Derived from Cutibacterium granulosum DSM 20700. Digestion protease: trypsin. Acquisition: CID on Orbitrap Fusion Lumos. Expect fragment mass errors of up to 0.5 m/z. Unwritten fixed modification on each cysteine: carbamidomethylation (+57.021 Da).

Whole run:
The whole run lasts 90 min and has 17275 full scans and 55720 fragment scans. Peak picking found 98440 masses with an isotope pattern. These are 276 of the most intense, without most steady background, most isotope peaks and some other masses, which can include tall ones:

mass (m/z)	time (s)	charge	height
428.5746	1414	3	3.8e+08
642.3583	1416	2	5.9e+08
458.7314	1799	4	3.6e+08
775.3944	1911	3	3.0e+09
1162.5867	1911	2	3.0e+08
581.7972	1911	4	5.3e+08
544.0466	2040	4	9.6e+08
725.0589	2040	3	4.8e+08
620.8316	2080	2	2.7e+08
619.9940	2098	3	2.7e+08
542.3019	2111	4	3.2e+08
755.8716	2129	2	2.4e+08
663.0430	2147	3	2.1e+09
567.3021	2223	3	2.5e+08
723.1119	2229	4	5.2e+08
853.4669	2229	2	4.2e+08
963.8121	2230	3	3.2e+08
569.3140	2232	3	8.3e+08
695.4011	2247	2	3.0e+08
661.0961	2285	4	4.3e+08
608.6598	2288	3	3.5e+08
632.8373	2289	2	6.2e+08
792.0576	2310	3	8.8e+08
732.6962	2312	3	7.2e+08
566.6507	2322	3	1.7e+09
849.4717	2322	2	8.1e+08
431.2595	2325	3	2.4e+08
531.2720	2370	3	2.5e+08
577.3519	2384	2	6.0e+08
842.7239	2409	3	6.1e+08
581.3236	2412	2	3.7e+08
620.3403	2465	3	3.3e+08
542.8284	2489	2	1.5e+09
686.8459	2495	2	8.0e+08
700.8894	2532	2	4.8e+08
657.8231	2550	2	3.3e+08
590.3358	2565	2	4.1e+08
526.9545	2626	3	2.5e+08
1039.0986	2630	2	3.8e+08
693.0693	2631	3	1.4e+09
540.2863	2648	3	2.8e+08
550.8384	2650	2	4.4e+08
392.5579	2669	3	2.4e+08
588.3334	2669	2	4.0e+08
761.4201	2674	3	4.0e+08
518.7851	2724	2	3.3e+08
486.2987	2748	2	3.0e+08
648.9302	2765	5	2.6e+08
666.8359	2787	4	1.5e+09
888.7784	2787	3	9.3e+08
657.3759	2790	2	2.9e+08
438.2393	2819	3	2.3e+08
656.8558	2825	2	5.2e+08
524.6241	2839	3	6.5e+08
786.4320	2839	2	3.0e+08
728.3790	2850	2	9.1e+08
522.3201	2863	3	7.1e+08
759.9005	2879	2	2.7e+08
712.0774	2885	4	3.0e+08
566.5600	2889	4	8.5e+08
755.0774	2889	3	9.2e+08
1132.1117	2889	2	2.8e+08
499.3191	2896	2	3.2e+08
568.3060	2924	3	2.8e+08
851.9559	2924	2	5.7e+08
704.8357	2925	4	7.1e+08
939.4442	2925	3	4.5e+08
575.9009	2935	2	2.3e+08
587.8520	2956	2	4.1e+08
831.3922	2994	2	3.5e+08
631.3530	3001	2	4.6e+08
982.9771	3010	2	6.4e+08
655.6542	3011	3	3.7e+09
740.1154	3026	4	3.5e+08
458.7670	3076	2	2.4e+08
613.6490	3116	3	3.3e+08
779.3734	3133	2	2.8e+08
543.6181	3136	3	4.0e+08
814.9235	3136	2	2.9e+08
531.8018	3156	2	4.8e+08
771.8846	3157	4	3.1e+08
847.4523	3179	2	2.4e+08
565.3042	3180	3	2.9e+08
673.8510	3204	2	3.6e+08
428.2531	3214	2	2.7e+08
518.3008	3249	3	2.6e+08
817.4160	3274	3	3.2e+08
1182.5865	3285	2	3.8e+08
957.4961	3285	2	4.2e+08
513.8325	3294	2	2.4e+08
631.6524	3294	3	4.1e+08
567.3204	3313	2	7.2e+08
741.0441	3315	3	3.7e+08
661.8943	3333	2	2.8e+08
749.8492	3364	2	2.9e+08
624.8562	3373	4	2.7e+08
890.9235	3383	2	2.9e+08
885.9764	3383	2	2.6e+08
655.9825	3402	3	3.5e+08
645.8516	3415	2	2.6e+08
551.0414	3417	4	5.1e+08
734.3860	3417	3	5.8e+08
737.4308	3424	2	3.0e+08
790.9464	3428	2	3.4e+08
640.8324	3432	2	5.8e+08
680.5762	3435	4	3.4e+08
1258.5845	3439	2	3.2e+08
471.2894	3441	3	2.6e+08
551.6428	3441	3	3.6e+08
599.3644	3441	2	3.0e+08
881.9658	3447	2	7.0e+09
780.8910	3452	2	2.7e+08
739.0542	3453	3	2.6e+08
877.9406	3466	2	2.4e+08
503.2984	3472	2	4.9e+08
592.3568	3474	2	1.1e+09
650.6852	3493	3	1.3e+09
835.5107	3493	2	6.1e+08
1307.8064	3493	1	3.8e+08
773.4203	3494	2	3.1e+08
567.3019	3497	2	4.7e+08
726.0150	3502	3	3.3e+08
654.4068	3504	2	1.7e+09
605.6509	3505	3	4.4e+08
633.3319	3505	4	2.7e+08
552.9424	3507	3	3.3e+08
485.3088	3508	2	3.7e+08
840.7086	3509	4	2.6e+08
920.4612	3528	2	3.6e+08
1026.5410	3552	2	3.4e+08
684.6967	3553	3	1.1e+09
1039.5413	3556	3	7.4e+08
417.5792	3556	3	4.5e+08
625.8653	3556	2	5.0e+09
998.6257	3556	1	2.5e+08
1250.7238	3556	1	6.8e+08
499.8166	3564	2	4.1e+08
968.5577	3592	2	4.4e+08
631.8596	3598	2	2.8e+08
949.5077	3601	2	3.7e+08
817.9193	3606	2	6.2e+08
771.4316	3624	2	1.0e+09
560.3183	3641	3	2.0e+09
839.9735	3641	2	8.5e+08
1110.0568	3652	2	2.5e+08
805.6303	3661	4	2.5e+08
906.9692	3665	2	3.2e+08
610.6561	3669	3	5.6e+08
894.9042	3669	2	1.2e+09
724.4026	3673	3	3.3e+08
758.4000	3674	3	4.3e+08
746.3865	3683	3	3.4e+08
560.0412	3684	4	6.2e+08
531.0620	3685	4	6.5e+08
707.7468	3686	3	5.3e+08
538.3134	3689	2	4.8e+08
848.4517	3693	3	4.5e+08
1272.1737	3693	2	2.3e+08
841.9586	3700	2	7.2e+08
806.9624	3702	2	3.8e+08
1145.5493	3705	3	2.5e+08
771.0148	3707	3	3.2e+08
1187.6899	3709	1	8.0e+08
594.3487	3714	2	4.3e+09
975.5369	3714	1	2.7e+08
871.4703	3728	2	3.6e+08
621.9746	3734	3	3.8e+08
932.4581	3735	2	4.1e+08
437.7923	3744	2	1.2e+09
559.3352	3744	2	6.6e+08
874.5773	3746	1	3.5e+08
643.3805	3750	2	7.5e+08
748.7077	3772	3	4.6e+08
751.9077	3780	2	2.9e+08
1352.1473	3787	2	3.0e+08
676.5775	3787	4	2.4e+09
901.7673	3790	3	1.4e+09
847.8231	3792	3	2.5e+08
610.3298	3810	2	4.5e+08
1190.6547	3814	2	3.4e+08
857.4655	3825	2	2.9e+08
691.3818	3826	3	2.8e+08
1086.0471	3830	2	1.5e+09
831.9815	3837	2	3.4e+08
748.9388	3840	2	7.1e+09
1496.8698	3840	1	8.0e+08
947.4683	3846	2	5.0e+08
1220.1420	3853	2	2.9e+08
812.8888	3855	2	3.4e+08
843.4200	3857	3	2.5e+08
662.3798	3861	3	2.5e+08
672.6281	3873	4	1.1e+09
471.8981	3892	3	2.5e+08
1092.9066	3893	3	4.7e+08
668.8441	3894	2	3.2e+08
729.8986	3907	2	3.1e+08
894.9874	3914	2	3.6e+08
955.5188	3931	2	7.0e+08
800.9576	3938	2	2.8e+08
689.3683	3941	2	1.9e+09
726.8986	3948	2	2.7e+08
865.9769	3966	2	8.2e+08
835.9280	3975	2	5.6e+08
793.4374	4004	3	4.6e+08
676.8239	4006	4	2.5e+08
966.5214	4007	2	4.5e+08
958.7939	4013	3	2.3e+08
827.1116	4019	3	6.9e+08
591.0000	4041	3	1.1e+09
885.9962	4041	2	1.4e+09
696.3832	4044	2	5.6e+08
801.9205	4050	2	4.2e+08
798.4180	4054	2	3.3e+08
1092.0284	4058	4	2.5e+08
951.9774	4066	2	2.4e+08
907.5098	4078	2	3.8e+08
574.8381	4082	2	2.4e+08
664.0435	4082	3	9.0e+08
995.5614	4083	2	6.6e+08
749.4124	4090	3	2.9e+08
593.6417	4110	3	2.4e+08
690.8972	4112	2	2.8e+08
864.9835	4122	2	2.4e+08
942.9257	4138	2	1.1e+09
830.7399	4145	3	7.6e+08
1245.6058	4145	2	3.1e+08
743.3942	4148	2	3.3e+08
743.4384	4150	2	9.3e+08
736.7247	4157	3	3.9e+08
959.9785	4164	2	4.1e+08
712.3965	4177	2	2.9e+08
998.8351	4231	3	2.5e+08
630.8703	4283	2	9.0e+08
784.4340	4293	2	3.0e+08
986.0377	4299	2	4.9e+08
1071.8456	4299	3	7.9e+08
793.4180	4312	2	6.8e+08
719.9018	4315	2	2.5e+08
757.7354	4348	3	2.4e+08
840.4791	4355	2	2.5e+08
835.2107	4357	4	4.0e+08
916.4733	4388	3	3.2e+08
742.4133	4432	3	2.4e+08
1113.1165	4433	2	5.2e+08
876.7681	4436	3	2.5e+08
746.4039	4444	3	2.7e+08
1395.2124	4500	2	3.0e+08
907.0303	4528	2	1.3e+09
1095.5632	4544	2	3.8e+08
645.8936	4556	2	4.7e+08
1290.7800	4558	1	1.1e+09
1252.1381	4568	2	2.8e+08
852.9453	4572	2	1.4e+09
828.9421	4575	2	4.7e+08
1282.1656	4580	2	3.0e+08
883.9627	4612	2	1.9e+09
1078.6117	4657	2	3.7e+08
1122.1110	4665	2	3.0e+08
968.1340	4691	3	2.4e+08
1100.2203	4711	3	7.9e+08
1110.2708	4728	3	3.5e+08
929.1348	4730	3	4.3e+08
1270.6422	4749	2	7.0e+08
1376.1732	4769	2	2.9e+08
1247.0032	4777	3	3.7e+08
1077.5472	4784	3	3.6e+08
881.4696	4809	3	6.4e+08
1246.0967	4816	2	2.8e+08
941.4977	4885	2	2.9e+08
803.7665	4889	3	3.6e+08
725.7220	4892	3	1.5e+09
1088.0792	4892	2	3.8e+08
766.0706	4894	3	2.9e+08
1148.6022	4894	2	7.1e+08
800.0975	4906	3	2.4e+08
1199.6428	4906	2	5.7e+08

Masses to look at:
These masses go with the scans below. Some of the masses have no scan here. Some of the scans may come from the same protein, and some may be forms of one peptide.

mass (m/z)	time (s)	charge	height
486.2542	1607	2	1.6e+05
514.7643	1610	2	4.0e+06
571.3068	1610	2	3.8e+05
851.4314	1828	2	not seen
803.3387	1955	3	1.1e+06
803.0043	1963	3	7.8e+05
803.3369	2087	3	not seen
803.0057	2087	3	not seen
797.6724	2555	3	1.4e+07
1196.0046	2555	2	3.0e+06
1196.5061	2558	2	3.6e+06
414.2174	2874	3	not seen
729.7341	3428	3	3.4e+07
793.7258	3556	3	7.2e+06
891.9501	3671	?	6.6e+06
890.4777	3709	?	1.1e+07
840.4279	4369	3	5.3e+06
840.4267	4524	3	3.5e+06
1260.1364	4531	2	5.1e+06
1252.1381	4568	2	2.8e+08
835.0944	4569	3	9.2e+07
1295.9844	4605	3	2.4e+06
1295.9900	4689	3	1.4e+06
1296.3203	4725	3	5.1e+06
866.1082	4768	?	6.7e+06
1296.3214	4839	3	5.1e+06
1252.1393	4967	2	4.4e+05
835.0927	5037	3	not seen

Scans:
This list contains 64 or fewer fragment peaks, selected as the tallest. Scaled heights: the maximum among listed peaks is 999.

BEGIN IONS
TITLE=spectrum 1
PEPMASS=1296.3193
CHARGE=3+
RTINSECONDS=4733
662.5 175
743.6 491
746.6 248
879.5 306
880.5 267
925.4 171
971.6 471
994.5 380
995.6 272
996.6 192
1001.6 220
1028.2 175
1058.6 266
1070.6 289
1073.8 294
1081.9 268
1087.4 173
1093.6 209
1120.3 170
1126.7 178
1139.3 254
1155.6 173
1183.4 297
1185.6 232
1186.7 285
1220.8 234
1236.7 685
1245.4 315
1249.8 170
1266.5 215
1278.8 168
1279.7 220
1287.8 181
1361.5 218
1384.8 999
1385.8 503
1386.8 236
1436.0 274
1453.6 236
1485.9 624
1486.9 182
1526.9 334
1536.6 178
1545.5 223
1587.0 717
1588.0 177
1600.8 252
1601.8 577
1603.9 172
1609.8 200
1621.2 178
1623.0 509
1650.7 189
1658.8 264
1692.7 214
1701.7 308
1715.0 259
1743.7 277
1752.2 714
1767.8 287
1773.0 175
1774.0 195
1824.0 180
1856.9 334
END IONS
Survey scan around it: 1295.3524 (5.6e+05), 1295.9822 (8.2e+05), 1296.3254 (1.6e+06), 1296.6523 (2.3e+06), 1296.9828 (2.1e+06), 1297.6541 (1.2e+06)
Potential peptides:
1. GITITSAATTTFWHDTQIN[Deamidated]IIDTPGHVDFTVEVER: 35%
Protein: Elongation factor G (fusA, A0A9X5LUN3), if the peptide is right
Annotation:
y13++ 743.6
y7 879.5
y17++ 971.6
y8 994.5
y8 iso1 995.6
y18++ 1028.2
y9 1093.6
y11 1287.8
y12 1384.8
y12 iso1 1385.8
y13 or y25++ 1485.9
y26++ 1536.6
y27++ 1587.0
y14 1600.8
b15 1603.9
y30++ 1701.7
y31++ 1752.2
b34++ 1856.9

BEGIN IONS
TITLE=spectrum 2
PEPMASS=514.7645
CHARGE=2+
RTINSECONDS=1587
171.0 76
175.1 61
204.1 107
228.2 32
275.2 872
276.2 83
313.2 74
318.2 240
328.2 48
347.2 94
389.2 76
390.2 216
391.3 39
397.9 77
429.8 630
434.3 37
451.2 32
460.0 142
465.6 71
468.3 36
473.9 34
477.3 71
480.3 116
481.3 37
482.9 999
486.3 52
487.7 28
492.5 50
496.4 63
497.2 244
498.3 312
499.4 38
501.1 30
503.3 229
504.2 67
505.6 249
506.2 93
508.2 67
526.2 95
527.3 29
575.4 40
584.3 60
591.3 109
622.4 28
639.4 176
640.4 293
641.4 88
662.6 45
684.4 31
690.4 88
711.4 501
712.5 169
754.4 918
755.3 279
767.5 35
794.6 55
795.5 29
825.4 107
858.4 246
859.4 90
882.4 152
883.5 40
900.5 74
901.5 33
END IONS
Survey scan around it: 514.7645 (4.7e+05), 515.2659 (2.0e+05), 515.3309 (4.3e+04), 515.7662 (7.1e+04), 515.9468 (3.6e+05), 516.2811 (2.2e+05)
Potential peptides:
1. GIM[Oxidation]AHIDAGK: 99%
Protein: Elongation factor G (fusA, A0A9X5LUN3)
Annotation:
b2 171.0
y2 204.1
y3 275.2
b3 318.2
y7-H2O++ 347.2
b4 389.2
y4 390.2
y4 iso1 391.3
y8++ 429.8
a5 498.3
y5 503.3
y5 iso1 504.2
p-H2O++ 505.6
b5-H2O 508.2
b5 526.2
b5 iso1 527.3
b6 639.4
y6 640.4
y6 iso1 641.4
y7 711.4
y7 iso1 712.5
b7 754.4
b7 iso1 755.3
b8 825.4
y8 858.4
y8 iso1 859.4
b9 882.4
b9 iso1 883.5

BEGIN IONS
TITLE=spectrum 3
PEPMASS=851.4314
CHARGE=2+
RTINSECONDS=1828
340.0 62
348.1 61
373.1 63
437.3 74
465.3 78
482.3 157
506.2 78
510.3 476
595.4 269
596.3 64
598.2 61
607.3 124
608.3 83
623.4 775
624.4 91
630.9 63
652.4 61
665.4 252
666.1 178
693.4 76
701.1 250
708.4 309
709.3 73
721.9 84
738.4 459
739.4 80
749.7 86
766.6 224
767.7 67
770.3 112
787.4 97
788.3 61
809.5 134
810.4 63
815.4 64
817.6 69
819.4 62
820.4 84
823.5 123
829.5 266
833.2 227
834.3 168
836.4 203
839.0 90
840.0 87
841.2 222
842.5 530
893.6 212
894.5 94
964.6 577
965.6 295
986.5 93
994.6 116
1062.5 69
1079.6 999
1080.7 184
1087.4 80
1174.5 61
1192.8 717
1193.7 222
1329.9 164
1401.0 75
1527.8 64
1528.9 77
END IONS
Potential peptides:
1. GIMAHIDAGKTTTTER: 99%
Protein: Elongation factor G (fusA, A0A9X5LUN3)
Annotation:
a5 482.3
y4 506.2
b5 510.3
a6 595.4
y5 607.3
b6 623.4
b6 iso1 624.4
y12++ 665.4
y13++ 701.1
y6 708.4
y6 iso1 709.3
b7 738.4
b7 iso1 739.4
y14++ 766.6
b8 809.5
b8 iso1 810.4
y7-NH3 819.4
y7 836.4
p-H2O++ 842.5
y8 893.6
y8 iso1 894.5
y9 964.6
y9 iso1 965.6
b10 994.6
y10-NH3 1062.5
y10 1079.6
y10 iso1 1080.7
y11-H2O 1174.5
y11 1192.8
y11 iso1 1193.7
y12 1329.9
b15 1527.8

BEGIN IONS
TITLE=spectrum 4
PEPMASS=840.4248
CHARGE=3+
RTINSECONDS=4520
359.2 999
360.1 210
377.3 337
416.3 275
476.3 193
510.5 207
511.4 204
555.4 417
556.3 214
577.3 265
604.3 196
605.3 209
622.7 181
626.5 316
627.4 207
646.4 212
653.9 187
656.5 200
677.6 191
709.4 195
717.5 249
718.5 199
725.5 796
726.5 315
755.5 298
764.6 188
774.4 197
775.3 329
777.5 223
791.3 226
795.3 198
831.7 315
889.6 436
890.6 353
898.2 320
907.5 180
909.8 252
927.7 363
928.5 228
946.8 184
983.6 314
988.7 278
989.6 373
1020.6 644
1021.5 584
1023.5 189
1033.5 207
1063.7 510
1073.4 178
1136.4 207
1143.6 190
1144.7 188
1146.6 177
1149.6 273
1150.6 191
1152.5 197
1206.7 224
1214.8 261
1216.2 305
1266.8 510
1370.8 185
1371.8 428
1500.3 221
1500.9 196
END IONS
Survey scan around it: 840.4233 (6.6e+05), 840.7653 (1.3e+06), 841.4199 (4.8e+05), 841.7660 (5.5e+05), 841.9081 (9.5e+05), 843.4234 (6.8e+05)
Potential peptides:
1. VLDGAVAVFDGVAGVEPQSM[Oxidation]TVWR: 75%
2. VLDGAVAVFDGVAGVEPQSMTVW[Oxidation]R: 15%
The site of the modification is ambiguous.
Protein: Elongation factor G (fusA, A0A9X5LUN3)
Annotation (first sequence):
b6 555.4
b7 626.5
b8 725.5
b8 iso1 726.5
y6-H2O 777.5
y6 795.3
y16++ 898.2
y8 1020.6
b12 1143.6
y9 1149.6
y9 iso1 1150.6
b13 1214.8
b15 1370.8

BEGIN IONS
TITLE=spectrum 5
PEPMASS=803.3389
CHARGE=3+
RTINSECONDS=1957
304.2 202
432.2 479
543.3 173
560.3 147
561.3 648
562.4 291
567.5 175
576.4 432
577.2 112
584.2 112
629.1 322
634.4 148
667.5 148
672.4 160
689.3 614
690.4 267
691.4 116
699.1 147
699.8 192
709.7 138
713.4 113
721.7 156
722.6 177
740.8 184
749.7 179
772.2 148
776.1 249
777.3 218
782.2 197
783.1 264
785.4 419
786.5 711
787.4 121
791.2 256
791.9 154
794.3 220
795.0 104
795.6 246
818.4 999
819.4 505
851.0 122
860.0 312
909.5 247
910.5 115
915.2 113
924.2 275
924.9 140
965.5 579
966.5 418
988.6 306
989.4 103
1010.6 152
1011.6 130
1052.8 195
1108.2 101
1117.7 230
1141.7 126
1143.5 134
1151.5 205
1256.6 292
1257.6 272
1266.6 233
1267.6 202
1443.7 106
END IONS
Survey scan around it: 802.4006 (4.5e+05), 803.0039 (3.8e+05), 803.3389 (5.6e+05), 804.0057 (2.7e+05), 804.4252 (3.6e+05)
Potential peptides:
1. IGETHEGNATMDWM[Oxidation]EQEQER isolated at M+1: 95%
Protein: Elongation factor G (fusA, A0A9X5LUN3)
Annotation:
y2 304.2
y3 432.2
y4-H2O 543.3
y4 561.3
y4 iso1 562.4
y8++ 576.4
b12++ 629.1
b6 667.5
y5-NH3 672.4
y5 689.3
y5 iso1 690.4
y12++ 785.4
b14-H2O++ 786.5
b14++ 795.6
y6 818.4
y6 iso1 819.4
b15-H2O++ 851.0
b15++ 860.0
b9 909.5
b9 iso1 910.5
b16++ 924.2
y7 965.5
y7 iso1 966.5
b17++ 988.6
b10 1010.6
b18++ 1052.8
b19-H2O++ 1108.2
b11 1141.7
y8 1151.5
b12 1256.6
b12 iso1 1257.6
y9 1266.6
y9 iso1 1267.6

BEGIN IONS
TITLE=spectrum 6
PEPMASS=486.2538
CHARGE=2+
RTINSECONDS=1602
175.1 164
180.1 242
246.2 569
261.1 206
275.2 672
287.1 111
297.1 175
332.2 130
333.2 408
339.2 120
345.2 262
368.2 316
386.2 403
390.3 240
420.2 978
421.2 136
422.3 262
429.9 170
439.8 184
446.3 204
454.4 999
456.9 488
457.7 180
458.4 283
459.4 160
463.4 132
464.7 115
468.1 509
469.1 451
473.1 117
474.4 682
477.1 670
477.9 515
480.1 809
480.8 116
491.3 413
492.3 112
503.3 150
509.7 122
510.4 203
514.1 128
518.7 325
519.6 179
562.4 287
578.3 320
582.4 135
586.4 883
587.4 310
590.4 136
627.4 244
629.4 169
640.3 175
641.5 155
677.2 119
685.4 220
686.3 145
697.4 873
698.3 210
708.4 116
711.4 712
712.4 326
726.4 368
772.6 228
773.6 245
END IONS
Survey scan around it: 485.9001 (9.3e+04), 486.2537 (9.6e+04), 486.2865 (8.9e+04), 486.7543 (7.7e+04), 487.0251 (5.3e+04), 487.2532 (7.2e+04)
Against scan 2, the neutral mass is about 57.02 Da lighter. Shared peaks include that scan's y3, y4, y5, y6, y7 and y8++. Moved by the same mass: that scan's b3 to 261.1 (b2 here), b4 to 332.2 (b3 here), b6 to 582.4 (b5 here), b7 to 697.4 (b6 here).
Potential peptides:
1. IM[Oxidation]AHIDAGK: 99%
Protein: Elongation factor G (fusA, A0A9X5LUN3)
Annotation:
b2 261.1
y3 275.2
b3 332.2
y4 390.3
y8++ 429.9
p-H2O++ 477.1
y5 503.3
b5 582.4
y6 640.3
b6 697.4
b6 iso1 698.3
y7 711.4
y7 iso1 712.4

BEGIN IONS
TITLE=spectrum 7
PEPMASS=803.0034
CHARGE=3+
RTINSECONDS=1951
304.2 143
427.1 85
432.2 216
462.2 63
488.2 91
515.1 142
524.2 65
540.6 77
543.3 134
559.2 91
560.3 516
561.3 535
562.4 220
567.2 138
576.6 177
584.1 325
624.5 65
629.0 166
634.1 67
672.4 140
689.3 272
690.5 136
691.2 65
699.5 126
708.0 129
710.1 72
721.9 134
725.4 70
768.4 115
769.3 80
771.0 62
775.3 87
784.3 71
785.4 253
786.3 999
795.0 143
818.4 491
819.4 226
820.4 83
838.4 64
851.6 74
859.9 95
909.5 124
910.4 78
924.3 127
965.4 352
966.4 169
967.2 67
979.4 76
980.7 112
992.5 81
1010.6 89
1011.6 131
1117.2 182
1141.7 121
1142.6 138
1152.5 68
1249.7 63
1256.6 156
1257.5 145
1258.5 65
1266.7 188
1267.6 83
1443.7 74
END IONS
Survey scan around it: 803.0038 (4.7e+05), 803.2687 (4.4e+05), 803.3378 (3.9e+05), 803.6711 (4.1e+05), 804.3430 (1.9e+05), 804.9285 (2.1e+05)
Potential peptides:
1. IGETHEGNATMDWM[Oxidation]EQEQER: 99%
Protein: Elongation factor G (fusA, A0A9X5LUN3)
Annotation:
y2 304.2
y3 432.2
y4-H2O 543.3
y4 561.3
y4 iso1 562.4
y8++ 576.6
b12++ 629.0
y5-NH3 672.4
y5 689.3
y5 iso1 690.5
y10++ 699.5
b13++ 721.9
y12++ 785.4
b14-H2O++ 786.3
y6 818.4
y6 iso1 819.4
b8 838.4
b15++ 859.9
b9 909.5
b9 iso1 910.4
b16++ 924.3
y7 965.4
y7 iso1 966.4
b17-H2O++ 979.4
b10-H2O 992.5
b19++ 1117.2
b11 1141.7
b12 1256.6
b12 iso1 1257.5

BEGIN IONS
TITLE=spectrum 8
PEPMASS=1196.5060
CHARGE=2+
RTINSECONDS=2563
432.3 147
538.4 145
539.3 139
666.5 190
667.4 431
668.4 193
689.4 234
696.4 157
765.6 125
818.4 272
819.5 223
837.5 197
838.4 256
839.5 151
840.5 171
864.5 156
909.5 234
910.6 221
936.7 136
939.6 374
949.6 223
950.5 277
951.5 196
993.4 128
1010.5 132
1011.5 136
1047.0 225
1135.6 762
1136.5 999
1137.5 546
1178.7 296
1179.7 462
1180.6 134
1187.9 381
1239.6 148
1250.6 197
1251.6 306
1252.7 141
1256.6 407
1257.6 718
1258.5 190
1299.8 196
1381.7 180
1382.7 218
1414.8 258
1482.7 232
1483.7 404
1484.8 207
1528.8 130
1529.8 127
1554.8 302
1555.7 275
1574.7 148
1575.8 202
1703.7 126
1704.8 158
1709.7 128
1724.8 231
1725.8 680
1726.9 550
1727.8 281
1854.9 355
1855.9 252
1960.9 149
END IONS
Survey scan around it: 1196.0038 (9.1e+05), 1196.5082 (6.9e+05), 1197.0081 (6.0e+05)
Relative to scan 7, the neutral mass is about 14.99 Da lighter. The peaks in common include scan 7's y3, y5 and y6.
Potential peptides:
1. IGETHEGN[Deamidated]ATMDWMEQEQER: 85%
Protein: Elongation factor G (fusA, A0A9X5LUN3)
Annotation:
y3 432.3
b5 538.4
b6 667.4
b6 iso1 668.4
y5 689.4
a7 696.4
y6 818.4
b8 839.5
y7 949.6
b10-H2O 993.4
b10 1011.5
y17++ 1047.0
y8 1135.6
p-H2O++ 1187.9
b12-H2O 1239.6
y9 1250.6
b12 1257.6
b12 iso1 1258.5
y10 1381.7
y11 1482.7
b14 1574.7
b15 1703.7
b15 iso1 1704.8
y14 1725.8
y14 iso1 1726.9
y15 1854.9
y15 iso1 1855.9
b17 1960.9

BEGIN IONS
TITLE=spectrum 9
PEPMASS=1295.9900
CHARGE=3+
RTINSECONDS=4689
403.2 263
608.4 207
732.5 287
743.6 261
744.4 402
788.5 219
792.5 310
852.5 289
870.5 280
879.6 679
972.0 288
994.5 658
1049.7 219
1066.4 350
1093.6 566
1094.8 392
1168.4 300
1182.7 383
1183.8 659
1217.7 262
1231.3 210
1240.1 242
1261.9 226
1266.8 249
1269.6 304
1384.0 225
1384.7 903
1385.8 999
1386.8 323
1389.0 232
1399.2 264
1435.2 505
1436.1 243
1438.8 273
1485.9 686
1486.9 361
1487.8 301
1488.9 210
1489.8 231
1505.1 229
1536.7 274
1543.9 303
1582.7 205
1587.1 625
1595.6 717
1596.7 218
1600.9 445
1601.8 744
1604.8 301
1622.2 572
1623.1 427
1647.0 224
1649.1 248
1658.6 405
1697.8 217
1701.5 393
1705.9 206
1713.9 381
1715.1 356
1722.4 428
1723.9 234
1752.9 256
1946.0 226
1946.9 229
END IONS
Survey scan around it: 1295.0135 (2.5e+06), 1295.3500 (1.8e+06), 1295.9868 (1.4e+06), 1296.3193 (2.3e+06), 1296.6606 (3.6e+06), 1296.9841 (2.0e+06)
Potential peptides:
1. GITITSAATTTFWHDTQINIIDTPGHVDFTVEVER: 90%
Protein: Elongation factor G (fusA, A0A9X5LUN3)
Annotation:
y3 403.2
y6 732.5
y13++ 743.6
a9 788.5
y7 879.6
y8 994.5
y9 1093.6
y12 1384.7
y14-H2O 1582.7
y14 1600.9
y28++ 1622.2
y15 1713.9
y15 iso1 1715.1
b18 1946.0
b18 iso1 1946.9

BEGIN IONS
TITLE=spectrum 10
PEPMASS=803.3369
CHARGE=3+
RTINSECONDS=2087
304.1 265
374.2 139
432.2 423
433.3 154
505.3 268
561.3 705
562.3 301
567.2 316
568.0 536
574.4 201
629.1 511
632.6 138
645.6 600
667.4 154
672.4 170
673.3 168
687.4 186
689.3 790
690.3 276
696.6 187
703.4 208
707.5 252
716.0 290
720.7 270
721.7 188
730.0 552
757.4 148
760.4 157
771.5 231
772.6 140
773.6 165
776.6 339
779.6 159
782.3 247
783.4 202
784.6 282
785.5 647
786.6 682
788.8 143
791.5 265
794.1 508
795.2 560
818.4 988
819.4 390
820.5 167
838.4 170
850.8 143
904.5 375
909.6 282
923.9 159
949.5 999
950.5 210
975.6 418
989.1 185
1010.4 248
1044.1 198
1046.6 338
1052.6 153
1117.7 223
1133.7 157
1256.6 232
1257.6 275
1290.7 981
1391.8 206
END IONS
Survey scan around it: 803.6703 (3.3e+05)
Potential peptides:
1. IGETHEGNATM[Oxidation]DWMEQEQER isolated at M+1: 90%
2. IGETHEGNATMDWM[Oxidation]EQEQER isolated at M+1: 5%
The site of the modification is ambiguous.
Protein: Elongation factor G (fusA, A0A9X5LUN3)
Annotation (first sequence):
y2 304.1
y3 432.2
y3 iso1 433.3
y4 561.3
y4 iso1 562.3
b6 667.4
y5-NH3 672.4
y5 689.3
y5 iso1 690.3
y17+++ 703.4
b13++ 730.0
y12++ 785.5
b14-H2O++ 786.6
b14++ 795.2
y6 818.4
y6 iso1 819.4
b8 838.4
b15-H2O++ 850.8
b9 909.6
b16++ 923.9
y7 949.5
y7 iso1 950.5
b10 1010.4
b18++ 1052.6

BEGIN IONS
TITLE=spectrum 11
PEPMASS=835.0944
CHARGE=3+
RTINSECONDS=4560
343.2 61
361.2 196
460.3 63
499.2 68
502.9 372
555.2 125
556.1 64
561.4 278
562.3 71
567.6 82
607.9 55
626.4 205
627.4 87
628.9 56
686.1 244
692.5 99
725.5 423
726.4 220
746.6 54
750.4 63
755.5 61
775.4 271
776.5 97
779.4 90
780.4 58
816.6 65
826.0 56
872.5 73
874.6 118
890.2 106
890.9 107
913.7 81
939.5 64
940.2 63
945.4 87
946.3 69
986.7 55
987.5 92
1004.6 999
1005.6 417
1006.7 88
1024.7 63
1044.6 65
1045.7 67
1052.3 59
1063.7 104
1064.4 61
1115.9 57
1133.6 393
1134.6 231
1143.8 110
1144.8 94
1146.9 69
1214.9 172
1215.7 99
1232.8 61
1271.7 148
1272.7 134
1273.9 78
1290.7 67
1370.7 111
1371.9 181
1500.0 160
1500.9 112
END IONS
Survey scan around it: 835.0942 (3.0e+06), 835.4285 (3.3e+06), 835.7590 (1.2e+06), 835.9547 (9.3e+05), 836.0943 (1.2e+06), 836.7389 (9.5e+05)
Potential peptides:
1. VLDGAVAVFDGVAGVEPQSMTVWR: 99%
Protein: Elongation factor G (fusA, A0A9X5LUN3)
Annotation:
y2-H2O 343.2
y2 361.2
y3 460.3
y8++ 502.9
y4 561.4
y4 iso1 562.3
b13++ 607.9
b7 626.4
b7 iso1 627.4
b15++ 686.1
y5 692.5
b8 725.5
b8 iso1 726.4
y6 779.4
y6 iso1 780.4
y15++ 816.6
b9 872.5
y16++ 890.2
y17++ 939.5
b10 987.5
y8 1004.6
y8 iso1 1005.6
y19++ 1024.7
b11 1044.6
y9 1133.6
y9 iso1 1134.6
b12 1143.8
b12 iso1 1144.8
y10 1232.8
b14 1271.7
b14 iso1 1272.7
b15 1370.7
b16 1500.0
b16 iso1 1500.9

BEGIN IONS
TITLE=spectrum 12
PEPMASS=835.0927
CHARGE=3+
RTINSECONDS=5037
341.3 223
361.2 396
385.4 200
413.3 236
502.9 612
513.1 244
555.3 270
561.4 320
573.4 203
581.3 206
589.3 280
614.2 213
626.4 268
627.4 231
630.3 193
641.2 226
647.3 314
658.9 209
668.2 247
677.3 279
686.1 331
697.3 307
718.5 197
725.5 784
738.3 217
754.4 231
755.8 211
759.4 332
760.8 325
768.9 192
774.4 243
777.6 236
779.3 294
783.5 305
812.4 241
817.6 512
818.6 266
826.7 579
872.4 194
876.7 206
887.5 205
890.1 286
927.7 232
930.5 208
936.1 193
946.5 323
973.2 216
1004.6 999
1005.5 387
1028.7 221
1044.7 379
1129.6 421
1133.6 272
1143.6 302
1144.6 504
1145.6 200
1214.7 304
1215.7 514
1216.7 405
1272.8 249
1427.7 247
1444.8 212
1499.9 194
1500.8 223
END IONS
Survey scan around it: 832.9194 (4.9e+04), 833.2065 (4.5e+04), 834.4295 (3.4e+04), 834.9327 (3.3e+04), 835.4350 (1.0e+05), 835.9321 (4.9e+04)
The same precursor as scan 11, but 8 min later. The peaks in common include scan 11's b16, y2, y4, y6, y8, y8++, y9 and y16++.
Potential peptides:
1. VLDGAVAVFDGVAGVEPQSMTVWR: 99%
Protein: Elongation factor G (fusA, A0A9X5LUN3)
Annotation:
y2 361.2
b4 385.4
y8++ 502.9
b6 555.3
y4 561.4
b7 626.4
b15++ 686.1
b8 725.5
y6 779.3
b9 872.4
y16++ 890.1
y17-H2O++ 930.5
y8 1004.6
y8 iso1 1005.5
y9 1133.6
b12 1143.6
b13 1214.7
b16 1499.9
b16 iso1 1500.8

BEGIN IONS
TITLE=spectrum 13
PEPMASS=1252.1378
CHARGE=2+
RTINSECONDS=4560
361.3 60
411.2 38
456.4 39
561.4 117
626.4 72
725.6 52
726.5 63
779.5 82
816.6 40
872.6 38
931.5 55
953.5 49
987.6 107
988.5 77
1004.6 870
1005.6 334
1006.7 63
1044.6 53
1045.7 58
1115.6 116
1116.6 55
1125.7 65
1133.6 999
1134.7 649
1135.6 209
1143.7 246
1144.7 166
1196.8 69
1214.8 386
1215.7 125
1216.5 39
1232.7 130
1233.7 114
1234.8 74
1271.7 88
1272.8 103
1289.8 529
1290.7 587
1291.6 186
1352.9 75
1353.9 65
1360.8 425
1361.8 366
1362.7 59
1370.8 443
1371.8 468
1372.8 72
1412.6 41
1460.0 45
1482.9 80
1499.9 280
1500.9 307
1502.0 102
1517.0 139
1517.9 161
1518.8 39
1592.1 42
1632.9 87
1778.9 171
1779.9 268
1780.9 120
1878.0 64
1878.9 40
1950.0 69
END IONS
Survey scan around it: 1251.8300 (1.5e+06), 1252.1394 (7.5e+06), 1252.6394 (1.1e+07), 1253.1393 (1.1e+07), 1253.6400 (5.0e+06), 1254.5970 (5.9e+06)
The same neutral mass as scan 11, at another charge and at about the same time. The peaks in common include scan 11's b16, y2, y4, y6, y8, y9, y10 and y15++.
Potential peptides:
1. VLDGAVAVFDGVAGVEPQSMTVWR: 99%
Protein: Elongation factor G (fusA, A0A9X5LUN3)
Annotation:
y2 361.3
b5 456.4
y4 561.4
b7 626.4
b8 725.6
y6 779.5
y15++ 816.6
b9 872.6
b10 or y8-NH3 987.6
y8 1004.6
y8 iso1 1005.6
b11 1044.6
y9-H2O 1115.6
b12-H2O 1125.7
y9 1133.6
y9 iso1 1134.7
b12 1143.7
b12 iso1 1144.7
b13-H2O 1196.8
b13 1214.8
b13 iso1 1215.7
y10 1232.7
y10 iso1 1233.7
b14 or y11-H2O 1271.7
y11-NH3 1272.8
y11 1289.8
b15-H2O 1352.9
b15-H2O iso1 1353.9
y12 1360.8
y12 iso1 1361.8
b15 1370.8
b15 iso1 1371.8
b16-NH3 1482.9
b16 1499.9
b16 iso1 1500.9
y14 1517.0
y14 iso1 1517.9
y16 1778.9
y17 1878.0
y17 iso1 1878.9

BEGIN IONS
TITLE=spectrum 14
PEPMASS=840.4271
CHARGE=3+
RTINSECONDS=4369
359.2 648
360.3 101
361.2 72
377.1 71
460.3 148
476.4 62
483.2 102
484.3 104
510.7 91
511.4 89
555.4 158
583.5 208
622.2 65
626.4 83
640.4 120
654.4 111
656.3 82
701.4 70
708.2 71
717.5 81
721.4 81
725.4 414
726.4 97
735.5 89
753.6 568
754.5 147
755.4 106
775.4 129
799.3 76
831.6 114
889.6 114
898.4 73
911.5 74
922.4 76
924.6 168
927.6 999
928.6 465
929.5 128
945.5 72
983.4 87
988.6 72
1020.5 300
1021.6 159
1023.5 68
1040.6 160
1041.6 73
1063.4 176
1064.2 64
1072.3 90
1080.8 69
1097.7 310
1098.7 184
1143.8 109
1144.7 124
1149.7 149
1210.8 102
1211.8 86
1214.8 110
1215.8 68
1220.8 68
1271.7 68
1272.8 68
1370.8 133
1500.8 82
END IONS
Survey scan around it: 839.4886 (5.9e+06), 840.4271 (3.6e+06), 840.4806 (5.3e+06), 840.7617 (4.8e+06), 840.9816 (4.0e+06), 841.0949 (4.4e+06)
Relative to scan 11, the neutral mass is about 16.00 Da heavier. Shared peaks include scan 11's b7, b8, b12, b14, b15 and y3. Shifted by that mass: that scan's y8 to 1020.5, y9 to 1149.7.
Potential peptides:
1. VLDGAVAVFDGVAGVEPQSM[Oxidation]TVWR: 98%
Protein: Elongation factor G (fusA, A0A9X5LUN3)
Annotation:
y3 460.3
b6 555.4
b7 626.4
b8 725.4
b8 iso1 726.4
y18++ 983.4
y8 1020.5
y8 iso1 1021.6
y19-H2O++ 1023.5
b12 1143.8
y9 1149.7
y23++ 1210.8
b13 1214.8
b13 iso1 1215.8
b14 1271.7
b14 iso1 1272.8
b15 1370.8

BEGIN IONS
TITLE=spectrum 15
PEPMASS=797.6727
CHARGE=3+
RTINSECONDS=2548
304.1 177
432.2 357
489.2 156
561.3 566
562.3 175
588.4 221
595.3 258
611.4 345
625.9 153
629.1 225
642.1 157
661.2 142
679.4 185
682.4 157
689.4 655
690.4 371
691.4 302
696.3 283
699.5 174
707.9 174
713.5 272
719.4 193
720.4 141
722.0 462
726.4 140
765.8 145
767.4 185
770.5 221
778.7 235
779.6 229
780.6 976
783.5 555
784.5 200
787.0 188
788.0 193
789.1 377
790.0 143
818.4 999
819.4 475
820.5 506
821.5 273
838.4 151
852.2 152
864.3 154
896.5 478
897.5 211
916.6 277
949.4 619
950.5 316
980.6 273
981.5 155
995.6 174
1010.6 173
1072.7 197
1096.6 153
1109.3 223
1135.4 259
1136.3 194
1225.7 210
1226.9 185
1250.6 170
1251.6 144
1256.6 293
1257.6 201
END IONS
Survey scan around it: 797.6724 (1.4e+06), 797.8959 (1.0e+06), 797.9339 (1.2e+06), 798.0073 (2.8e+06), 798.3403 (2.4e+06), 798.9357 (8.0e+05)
Against scan 8, this peptide measures about 1.00 Da lighter. Shared peaks include that scan's y3, y5, y6, y7, y8 and y9.
Potential peptides:
1. IGETHEGNATMDWMEQEQER: 99%
Protein: Elongation factor G (fusA, A0A9X5LUN3)
Annotation:
y2 304.1
y3 432.2
y4 561.3
y4 iso1 562.3
y9++ 625.9
b12++ 629.1
y10-H2O++ 682.4
y5 689.4
y5 iso1 690.4
b13++ 722.0
y6 818.4
y6 iso1 819.4
b8 838.4
b15++ 852.2
y7 949.4
y7 iso1 950.5
b17++ 980.6
b10 1010.6
b19++ 1109.3
y8 1135.4
y8 iso1 1136.3
y9 1250.6
y9 iso1 1251.6
b12 1256.6
b12 iso1 1257.6

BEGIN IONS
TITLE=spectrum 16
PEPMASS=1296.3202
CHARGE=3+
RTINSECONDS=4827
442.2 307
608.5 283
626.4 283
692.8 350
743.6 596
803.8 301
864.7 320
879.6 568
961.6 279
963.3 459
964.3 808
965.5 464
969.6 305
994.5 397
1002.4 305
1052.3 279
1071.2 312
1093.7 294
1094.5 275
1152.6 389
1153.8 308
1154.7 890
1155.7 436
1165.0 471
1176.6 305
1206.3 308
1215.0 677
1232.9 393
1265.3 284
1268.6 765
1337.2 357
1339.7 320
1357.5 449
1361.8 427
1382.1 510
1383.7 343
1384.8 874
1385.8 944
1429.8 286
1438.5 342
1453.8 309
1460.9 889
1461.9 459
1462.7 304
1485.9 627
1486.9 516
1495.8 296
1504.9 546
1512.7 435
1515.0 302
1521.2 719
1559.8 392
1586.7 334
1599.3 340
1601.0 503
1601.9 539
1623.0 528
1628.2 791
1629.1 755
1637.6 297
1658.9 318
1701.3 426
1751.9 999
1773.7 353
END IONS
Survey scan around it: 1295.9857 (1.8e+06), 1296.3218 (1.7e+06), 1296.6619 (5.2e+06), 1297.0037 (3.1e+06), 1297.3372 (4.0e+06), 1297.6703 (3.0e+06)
Potential peptides:
1. GITITSAATTTFWHDTQIN[Deamidated]IIDTPGHVDFTVEVER: 45%
2. GITITSAATTTFWHDTQ[Deamidated]INIIDTPGHVDFTVEVER: 25%
The site of the modification is ambiguous.
Protein: Elongation factor G (fusA, A0A9X5LUN3), if the peptide is right
Annotation (first sequence):
b7-H2O 626.4
y7 879.6
y8 994.5
y9 1093.7
y32+++ 1206.3
y22++ 1268.6
y23++ 1361.8
y12 1384.8
y12 iso1 1385.8
y13 1485.9
y13 iso1 1486.9
b28-H2O++ 1495.8
b28++ 1504.9
y27++ 1586.7
y14 1601.0
y14 iso1 1601.9
y30++ 1701.3
y31++ 1751.9

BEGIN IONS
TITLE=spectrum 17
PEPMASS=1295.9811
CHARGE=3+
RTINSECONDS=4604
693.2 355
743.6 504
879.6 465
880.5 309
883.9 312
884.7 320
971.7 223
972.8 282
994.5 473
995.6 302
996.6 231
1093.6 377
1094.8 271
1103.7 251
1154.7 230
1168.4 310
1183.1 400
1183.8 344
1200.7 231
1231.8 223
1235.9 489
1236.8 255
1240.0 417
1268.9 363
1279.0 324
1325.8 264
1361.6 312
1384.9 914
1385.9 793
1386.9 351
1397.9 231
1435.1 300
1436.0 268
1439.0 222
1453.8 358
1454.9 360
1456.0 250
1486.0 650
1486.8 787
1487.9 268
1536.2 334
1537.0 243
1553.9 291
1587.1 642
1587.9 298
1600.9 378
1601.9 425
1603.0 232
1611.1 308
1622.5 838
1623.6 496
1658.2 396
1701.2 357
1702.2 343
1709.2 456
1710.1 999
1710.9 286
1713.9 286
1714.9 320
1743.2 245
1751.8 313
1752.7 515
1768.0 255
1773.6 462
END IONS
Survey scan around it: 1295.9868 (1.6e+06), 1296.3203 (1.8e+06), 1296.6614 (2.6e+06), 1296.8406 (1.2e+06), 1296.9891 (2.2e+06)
The same precursor as scan 9. Shared peaks include scan 9's y7, y8, y9, y12, y13++, y14 and y15.
Potential peptides:
1. GITITSAATTTFWHDTQINIIDTPGHVDFTVEVER: 90%
Protein: Elongation factor G (fusA, A0A9X5LUN3)
Annotation:
y12++ 693.2
y13++ 743.6
y7 879.6
y7 iso1 880.5
y8 994.5
y8 iso1 995.6
y9 1093.6
y9 iso1 1094.8
y23++ 1361.6
y12 1384.9
y12 iso1 1385.9
y24++ 1435.1
y13 1486.0
y26++ 1536.2
y14 1600.9
y14 iso1 1601.9
y30++ 1701.2
y15 1713.9
y15 iso1 1714.9
y31++ 1751.8

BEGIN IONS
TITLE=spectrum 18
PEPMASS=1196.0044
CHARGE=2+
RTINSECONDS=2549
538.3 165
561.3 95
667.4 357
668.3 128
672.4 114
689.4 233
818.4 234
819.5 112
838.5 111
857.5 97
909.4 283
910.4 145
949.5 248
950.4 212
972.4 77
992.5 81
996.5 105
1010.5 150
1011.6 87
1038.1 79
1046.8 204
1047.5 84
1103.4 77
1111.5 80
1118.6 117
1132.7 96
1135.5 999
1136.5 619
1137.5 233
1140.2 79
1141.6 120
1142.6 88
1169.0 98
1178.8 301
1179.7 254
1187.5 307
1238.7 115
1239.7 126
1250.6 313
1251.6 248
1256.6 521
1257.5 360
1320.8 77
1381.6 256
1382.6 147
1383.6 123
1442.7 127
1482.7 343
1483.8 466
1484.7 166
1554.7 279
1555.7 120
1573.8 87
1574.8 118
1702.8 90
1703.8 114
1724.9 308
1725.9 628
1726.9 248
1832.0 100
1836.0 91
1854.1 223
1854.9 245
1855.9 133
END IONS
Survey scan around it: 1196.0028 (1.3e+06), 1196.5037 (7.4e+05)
Same neutral mass as scan 15, in a different charge state and at about the same time. The peaks in common include that scan's b10, b12, y4, y5, y6, y7, y8 and y9.
Potential peptides:
1. IGETHEGNATMDWMEQEQER: 99%
Protein: Elongation factor G (fusA, A0A9X5LUN3)
Annotation:
b5 538.3
y4 561.3
b6 667.4
b6 iso1 668.3
y5-NH3 672.4
y5 689.4
y6 818.4
y6 iso1 819.5
b8 838.5
b9 909.4
b9 iso1 910.4
y7 949.5
b10-H2O 992.5
b10 1010.5
b10 iso1 1011.6
y17++ 1046.8
y8-NH3 1118.6
y8 1135.5
y8 iso1 1136.5
b11 1141.6
b11 iso1 1142.6
p-H2O++ 1187.5
y9 1250.6
y9 iso1 1251.6
b12 1256.6
b12 iso1 1257.5
y10 1381.6
y10 iso1 1382.6
b13 1442.7
y11 1482.7
b14 1573.8
b15 1702.8
b15 iso1 1703.8
y14 1724.9

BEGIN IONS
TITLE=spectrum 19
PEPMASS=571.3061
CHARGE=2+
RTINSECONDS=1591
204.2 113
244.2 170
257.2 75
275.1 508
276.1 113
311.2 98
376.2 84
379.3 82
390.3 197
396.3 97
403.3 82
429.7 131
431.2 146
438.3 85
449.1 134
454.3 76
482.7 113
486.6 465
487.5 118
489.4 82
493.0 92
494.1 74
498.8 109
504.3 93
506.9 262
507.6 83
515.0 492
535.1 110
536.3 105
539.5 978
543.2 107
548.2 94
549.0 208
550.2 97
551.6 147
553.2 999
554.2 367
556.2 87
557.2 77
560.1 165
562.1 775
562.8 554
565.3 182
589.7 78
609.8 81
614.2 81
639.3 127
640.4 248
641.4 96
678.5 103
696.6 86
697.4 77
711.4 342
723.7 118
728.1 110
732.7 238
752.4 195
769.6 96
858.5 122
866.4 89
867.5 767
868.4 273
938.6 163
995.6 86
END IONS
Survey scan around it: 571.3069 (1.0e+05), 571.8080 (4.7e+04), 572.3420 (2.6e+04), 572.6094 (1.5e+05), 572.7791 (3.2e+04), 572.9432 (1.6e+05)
Relative to scan 2, the neutral mass is about 113.08 Da heavier. The two peak together, so the shorter may have broken off the longer in the ion source. Shared peaks include that scan's y2, y3, y4, y6, y7 and y8. Shifted by that mass: that scan's b3 to 431.2 (b4 here), b5 to 639.3 (b6 here), b6 to 752.4 (b7 here), b7 to 867.5 (b8 here), b8 to 938.6 (b9 here).
Potential peptides:
1. IGIM[Oxidation]AHIDAGK: 99%
Protein: Elongation factor G (fusA, A0A9X5LUN3)
Annotation:
y2 204.2
y3-H2O 257.2
y3 275.1
y4 390.3
a4 403.3
b4 431.2
y9++ 486.6
y10++ 515.0
p-H2O++ 562.1
b6 639.3
y6 640.4
y6 iso1 641.4
y7 711.4
b7 752.4
y8 858.5
b8 867.5
b8 iso1 868.4
b9 938.6
b10 995.6

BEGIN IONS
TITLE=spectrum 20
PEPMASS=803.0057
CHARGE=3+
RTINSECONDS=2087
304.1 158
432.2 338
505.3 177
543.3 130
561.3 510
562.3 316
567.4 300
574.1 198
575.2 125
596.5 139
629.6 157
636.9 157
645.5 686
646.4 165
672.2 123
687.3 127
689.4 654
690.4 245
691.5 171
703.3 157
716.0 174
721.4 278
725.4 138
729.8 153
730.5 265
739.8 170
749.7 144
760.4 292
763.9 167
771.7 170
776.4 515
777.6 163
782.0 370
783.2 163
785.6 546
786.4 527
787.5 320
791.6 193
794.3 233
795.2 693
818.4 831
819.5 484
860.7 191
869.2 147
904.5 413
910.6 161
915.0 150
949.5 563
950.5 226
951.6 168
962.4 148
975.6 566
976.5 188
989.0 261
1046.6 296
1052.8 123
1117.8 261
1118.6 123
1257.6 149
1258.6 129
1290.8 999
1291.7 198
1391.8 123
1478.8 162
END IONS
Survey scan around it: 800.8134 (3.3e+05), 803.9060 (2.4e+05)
The same precursor as scan 7, but 2 min later. A modification may sit on another residue here, which would move the fragments between the two sites. Shared peaks include that scan's y2, y3, y4, y5, y6 and y12++.
Potential peptides:
1. IGETHEGNATM[Oxidation]DWMEQEQER: 98%
Protein: Elongation factor G (fusA, A0A9X5LUN3)
Annotation:
y2 304.1
y3 432.2
y4-H2O 543.3
y4 561.3
b12++ 636.9
y5 689.4
y5 iso1 690.4
b13++ 729.8
y12++ 785.6
b14++ 795.2
y6 818.4
y6 iso1 819.5
b16-H2O++ 915.0
y7 949.5
y7 iso1 950.5
b18++ 1052.8

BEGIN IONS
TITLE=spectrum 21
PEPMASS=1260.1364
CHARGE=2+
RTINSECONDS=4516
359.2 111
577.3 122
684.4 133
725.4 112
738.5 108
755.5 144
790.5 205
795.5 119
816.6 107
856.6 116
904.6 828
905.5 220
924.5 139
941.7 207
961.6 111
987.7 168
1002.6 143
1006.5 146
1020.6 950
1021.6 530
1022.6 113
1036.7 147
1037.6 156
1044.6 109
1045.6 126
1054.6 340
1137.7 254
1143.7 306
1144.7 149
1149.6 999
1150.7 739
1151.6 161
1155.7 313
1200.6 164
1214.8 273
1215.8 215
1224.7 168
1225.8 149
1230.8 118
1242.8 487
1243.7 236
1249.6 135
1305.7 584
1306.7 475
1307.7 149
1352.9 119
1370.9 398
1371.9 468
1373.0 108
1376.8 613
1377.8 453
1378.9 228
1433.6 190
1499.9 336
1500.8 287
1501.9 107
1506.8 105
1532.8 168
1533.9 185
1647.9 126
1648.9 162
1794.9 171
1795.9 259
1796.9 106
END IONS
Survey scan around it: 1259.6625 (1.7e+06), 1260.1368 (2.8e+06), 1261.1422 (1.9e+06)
Same neutral mass as scan 14, at another charge, but 2 min later. Recurring here: that scan's b8, b12, b13, b15, y8 and y9.
Potential peptides:
1. VLDGAVAVFDGVAGVEPQSM[Oxidation]TVWR: 90%
Protein: Elongation factor G (fusA, A0A9X5LUN3)
Annotation:
b8 725.4
y13++ 738.5
y6 795.5
b10 987.7
y8-H2O 1002.6
y8 1020.6
y8 iso1 1021.6
b11 1044.6
b12 1143.7
b12 iso1 1144.7
y9 1149.6
y9 iso1 1150.7
b13 1214.8
b13 iso1 1215.8
y10-H2O 1230.8
y11 1305.7
y11 iso1 1306.7
b15-H2O 1352.9
b15 1370.9
y12 1376.8
y12 iso1 1377.8
b16 1499.9
b16 iso1 1500.8
y14 1532.8
y14 iso1 1533.9
y15 1647.9
y16 1794.9

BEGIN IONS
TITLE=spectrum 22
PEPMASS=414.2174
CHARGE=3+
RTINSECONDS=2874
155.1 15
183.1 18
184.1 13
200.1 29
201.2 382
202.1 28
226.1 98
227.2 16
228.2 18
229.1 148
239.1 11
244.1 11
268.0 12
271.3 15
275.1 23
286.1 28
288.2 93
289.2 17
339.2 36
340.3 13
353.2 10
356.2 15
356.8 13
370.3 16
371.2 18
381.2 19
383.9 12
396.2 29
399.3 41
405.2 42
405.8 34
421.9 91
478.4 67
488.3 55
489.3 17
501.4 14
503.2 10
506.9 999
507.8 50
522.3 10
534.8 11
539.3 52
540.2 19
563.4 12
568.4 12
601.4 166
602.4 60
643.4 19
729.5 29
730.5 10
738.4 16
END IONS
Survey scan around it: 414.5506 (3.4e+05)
Potential peptides:
1. N[Deamidated]IGIMAHIDAGK: 99%
Protein: Elongation factor G (fusA, A0A9X5LUN3)
Annotation:
a2 201.2
b2 229.1
y3 275.1
b3 286.1
b4 399.3
y8++ 421.9
y9++ 478.4
y10++ 506.9
b6 601.4
b6 iso1 602.4

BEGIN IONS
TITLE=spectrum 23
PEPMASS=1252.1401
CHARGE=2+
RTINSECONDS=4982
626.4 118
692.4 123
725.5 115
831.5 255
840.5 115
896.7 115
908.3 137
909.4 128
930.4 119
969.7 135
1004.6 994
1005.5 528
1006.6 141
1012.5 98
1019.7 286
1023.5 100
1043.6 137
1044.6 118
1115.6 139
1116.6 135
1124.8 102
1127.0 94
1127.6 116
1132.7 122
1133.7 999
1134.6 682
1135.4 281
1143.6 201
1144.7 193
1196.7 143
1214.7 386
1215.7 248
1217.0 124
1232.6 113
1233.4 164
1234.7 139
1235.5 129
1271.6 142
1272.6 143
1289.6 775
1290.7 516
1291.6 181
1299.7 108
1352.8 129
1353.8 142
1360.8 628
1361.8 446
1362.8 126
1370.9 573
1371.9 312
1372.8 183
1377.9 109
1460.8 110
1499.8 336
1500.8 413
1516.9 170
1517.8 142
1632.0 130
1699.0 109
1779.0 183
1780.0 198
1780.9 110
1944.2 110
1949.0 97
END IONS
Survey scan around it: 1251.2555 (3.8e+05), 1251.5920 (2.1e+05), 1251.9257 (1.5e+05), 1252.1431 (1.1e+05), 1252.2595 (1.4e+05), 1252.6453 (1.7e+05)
The same neutral mass as scan 11, at another charge, but 7 min later. Recurring here: scan 11's b8, b12, b15, b16, y5, y8, y9 and y10.
Potential peptides:
1. VLDGAVAVFDGVAGVEPQSMTVWR: 99%
Protein: Elongation factor G (fusA, A0A9X5LUN3)
Annotation:
b7 626.4
y5 692.4
b8 725.5
b10-H2O 969.7
y8 1004.6
y8 iso1 1005.5
y9-H2O or a12 1115.6
y9 1133.7
y9 iso1 1134.6
b12 1143.6
b13-H2O 1196.7
b13 1214.7
b13 iso1 1215.7
y10 1232.6
b14 or y11-H2O 1271.6
y11-NH3 1272.6
y11 1289.6
y11 iso1 1290.7
b15-H2O 1352.8
y12 1360.8
y12 iso1 1361.8
b15 1370.9
b15 iso1 1371.9
b16 1499.8
y14 1516.9
y14 iso1 1517.8
y15 1632.0
y16 1779.0
y16 iso1 1780.0
y18 1949.0

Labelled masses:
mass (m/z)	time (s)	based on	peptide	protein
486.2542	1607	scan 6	IM[Oxidation]AHIDAGK	fusA
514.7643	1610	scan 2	GIM[Oxidation]AHIDAGK	fusA
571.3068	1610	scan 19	IGIM[Oxidation]AHIDAGK	fusA
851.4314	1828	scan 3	GIMAHIDAGKTTTTER	fusA
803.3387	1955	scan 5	IGETHEGNATMDWM[Oxidation]EQEQER isolated at M+1	fusA
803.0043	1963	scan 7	IGETHEGNATMDWM[Oxidation]EQEQER	fusA
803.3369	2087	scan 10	IGETHEGNATM[Oxidation]DWMEQEQER isolated at M+1 (site uncertain)	fusA
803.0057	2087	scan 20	IGETHEGNATM[Oxidation]DWMEQEQER	fusA
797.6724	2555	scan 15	IGETHEGNATMDWMEQEQER	fusA
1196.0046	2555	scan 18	IGETHEGNATMDWMEQEQER	fusA
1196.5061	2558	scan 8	IGETHEGN[Deamidated]ATMDWMEQEQER	fusA
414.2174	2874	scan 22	N[Deamidated]IGIMAHIDAGK	fusA
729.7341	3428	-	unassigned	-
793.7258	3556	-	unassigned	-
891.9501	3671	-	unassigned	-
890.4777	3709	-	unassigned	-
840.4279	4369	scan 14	VLDGAVAVFDGVAGVEPQSM[Oxidation]TVWR	fusA
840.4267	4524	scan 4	VLDGAVAVFDGVAGVEPQSM[Oxidation]TVWR (site uncertain)	fusA
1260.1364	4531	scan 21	VLDGAVAVFDGVAGVEPQSM[Oxidation]TVWR	fusA
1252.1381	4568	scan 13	VLDGAVAVFDGVAGVEPQSMTVWR	fusA
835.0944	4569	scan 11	VLDGAVAVFDGVAGVEPQSMTVWR	fusA
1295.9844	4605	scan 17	GITITSAATTTFWHDTQINIIDTPGHVDFTVEVER	fusA
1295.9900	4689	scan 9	GITITSAATTTFWHDTQINIIDTPGHVDFTVEVER	fusA
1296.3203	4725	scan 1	GITITSAATTTFWHDTQIN[Deamidated]IIDTPGHVDFTVEVER (only a guess)	fusA, if the peptide is right
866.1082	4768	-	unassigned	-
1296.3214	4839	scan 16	GITITSAATTTFWHDTQIN[Deamidated]IIDTPGHVDFTVEVER (only a guess)	fusA, if the peptide is right
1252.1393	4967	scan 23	VLDGAVAVFDGVAGVEPQSMTVWR	fusA
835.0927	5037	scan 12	VLDGAVAVFDGVAGVEPQSMTVWR	fusA

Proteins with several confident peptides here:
- Scans 2, 3, 4, 5, 6, 7, 8, 9, 10, 11, 12, 13, 14, 15, 17, 18, 19, 20, 21, 22 and 23: 8 peptides of Elongation factor G (fusA, A0A9X5LUN3). These scans cover residues 11-28, 39-93 and 97-120 of its 697 residues. Scans 1 and 16 may belong here too.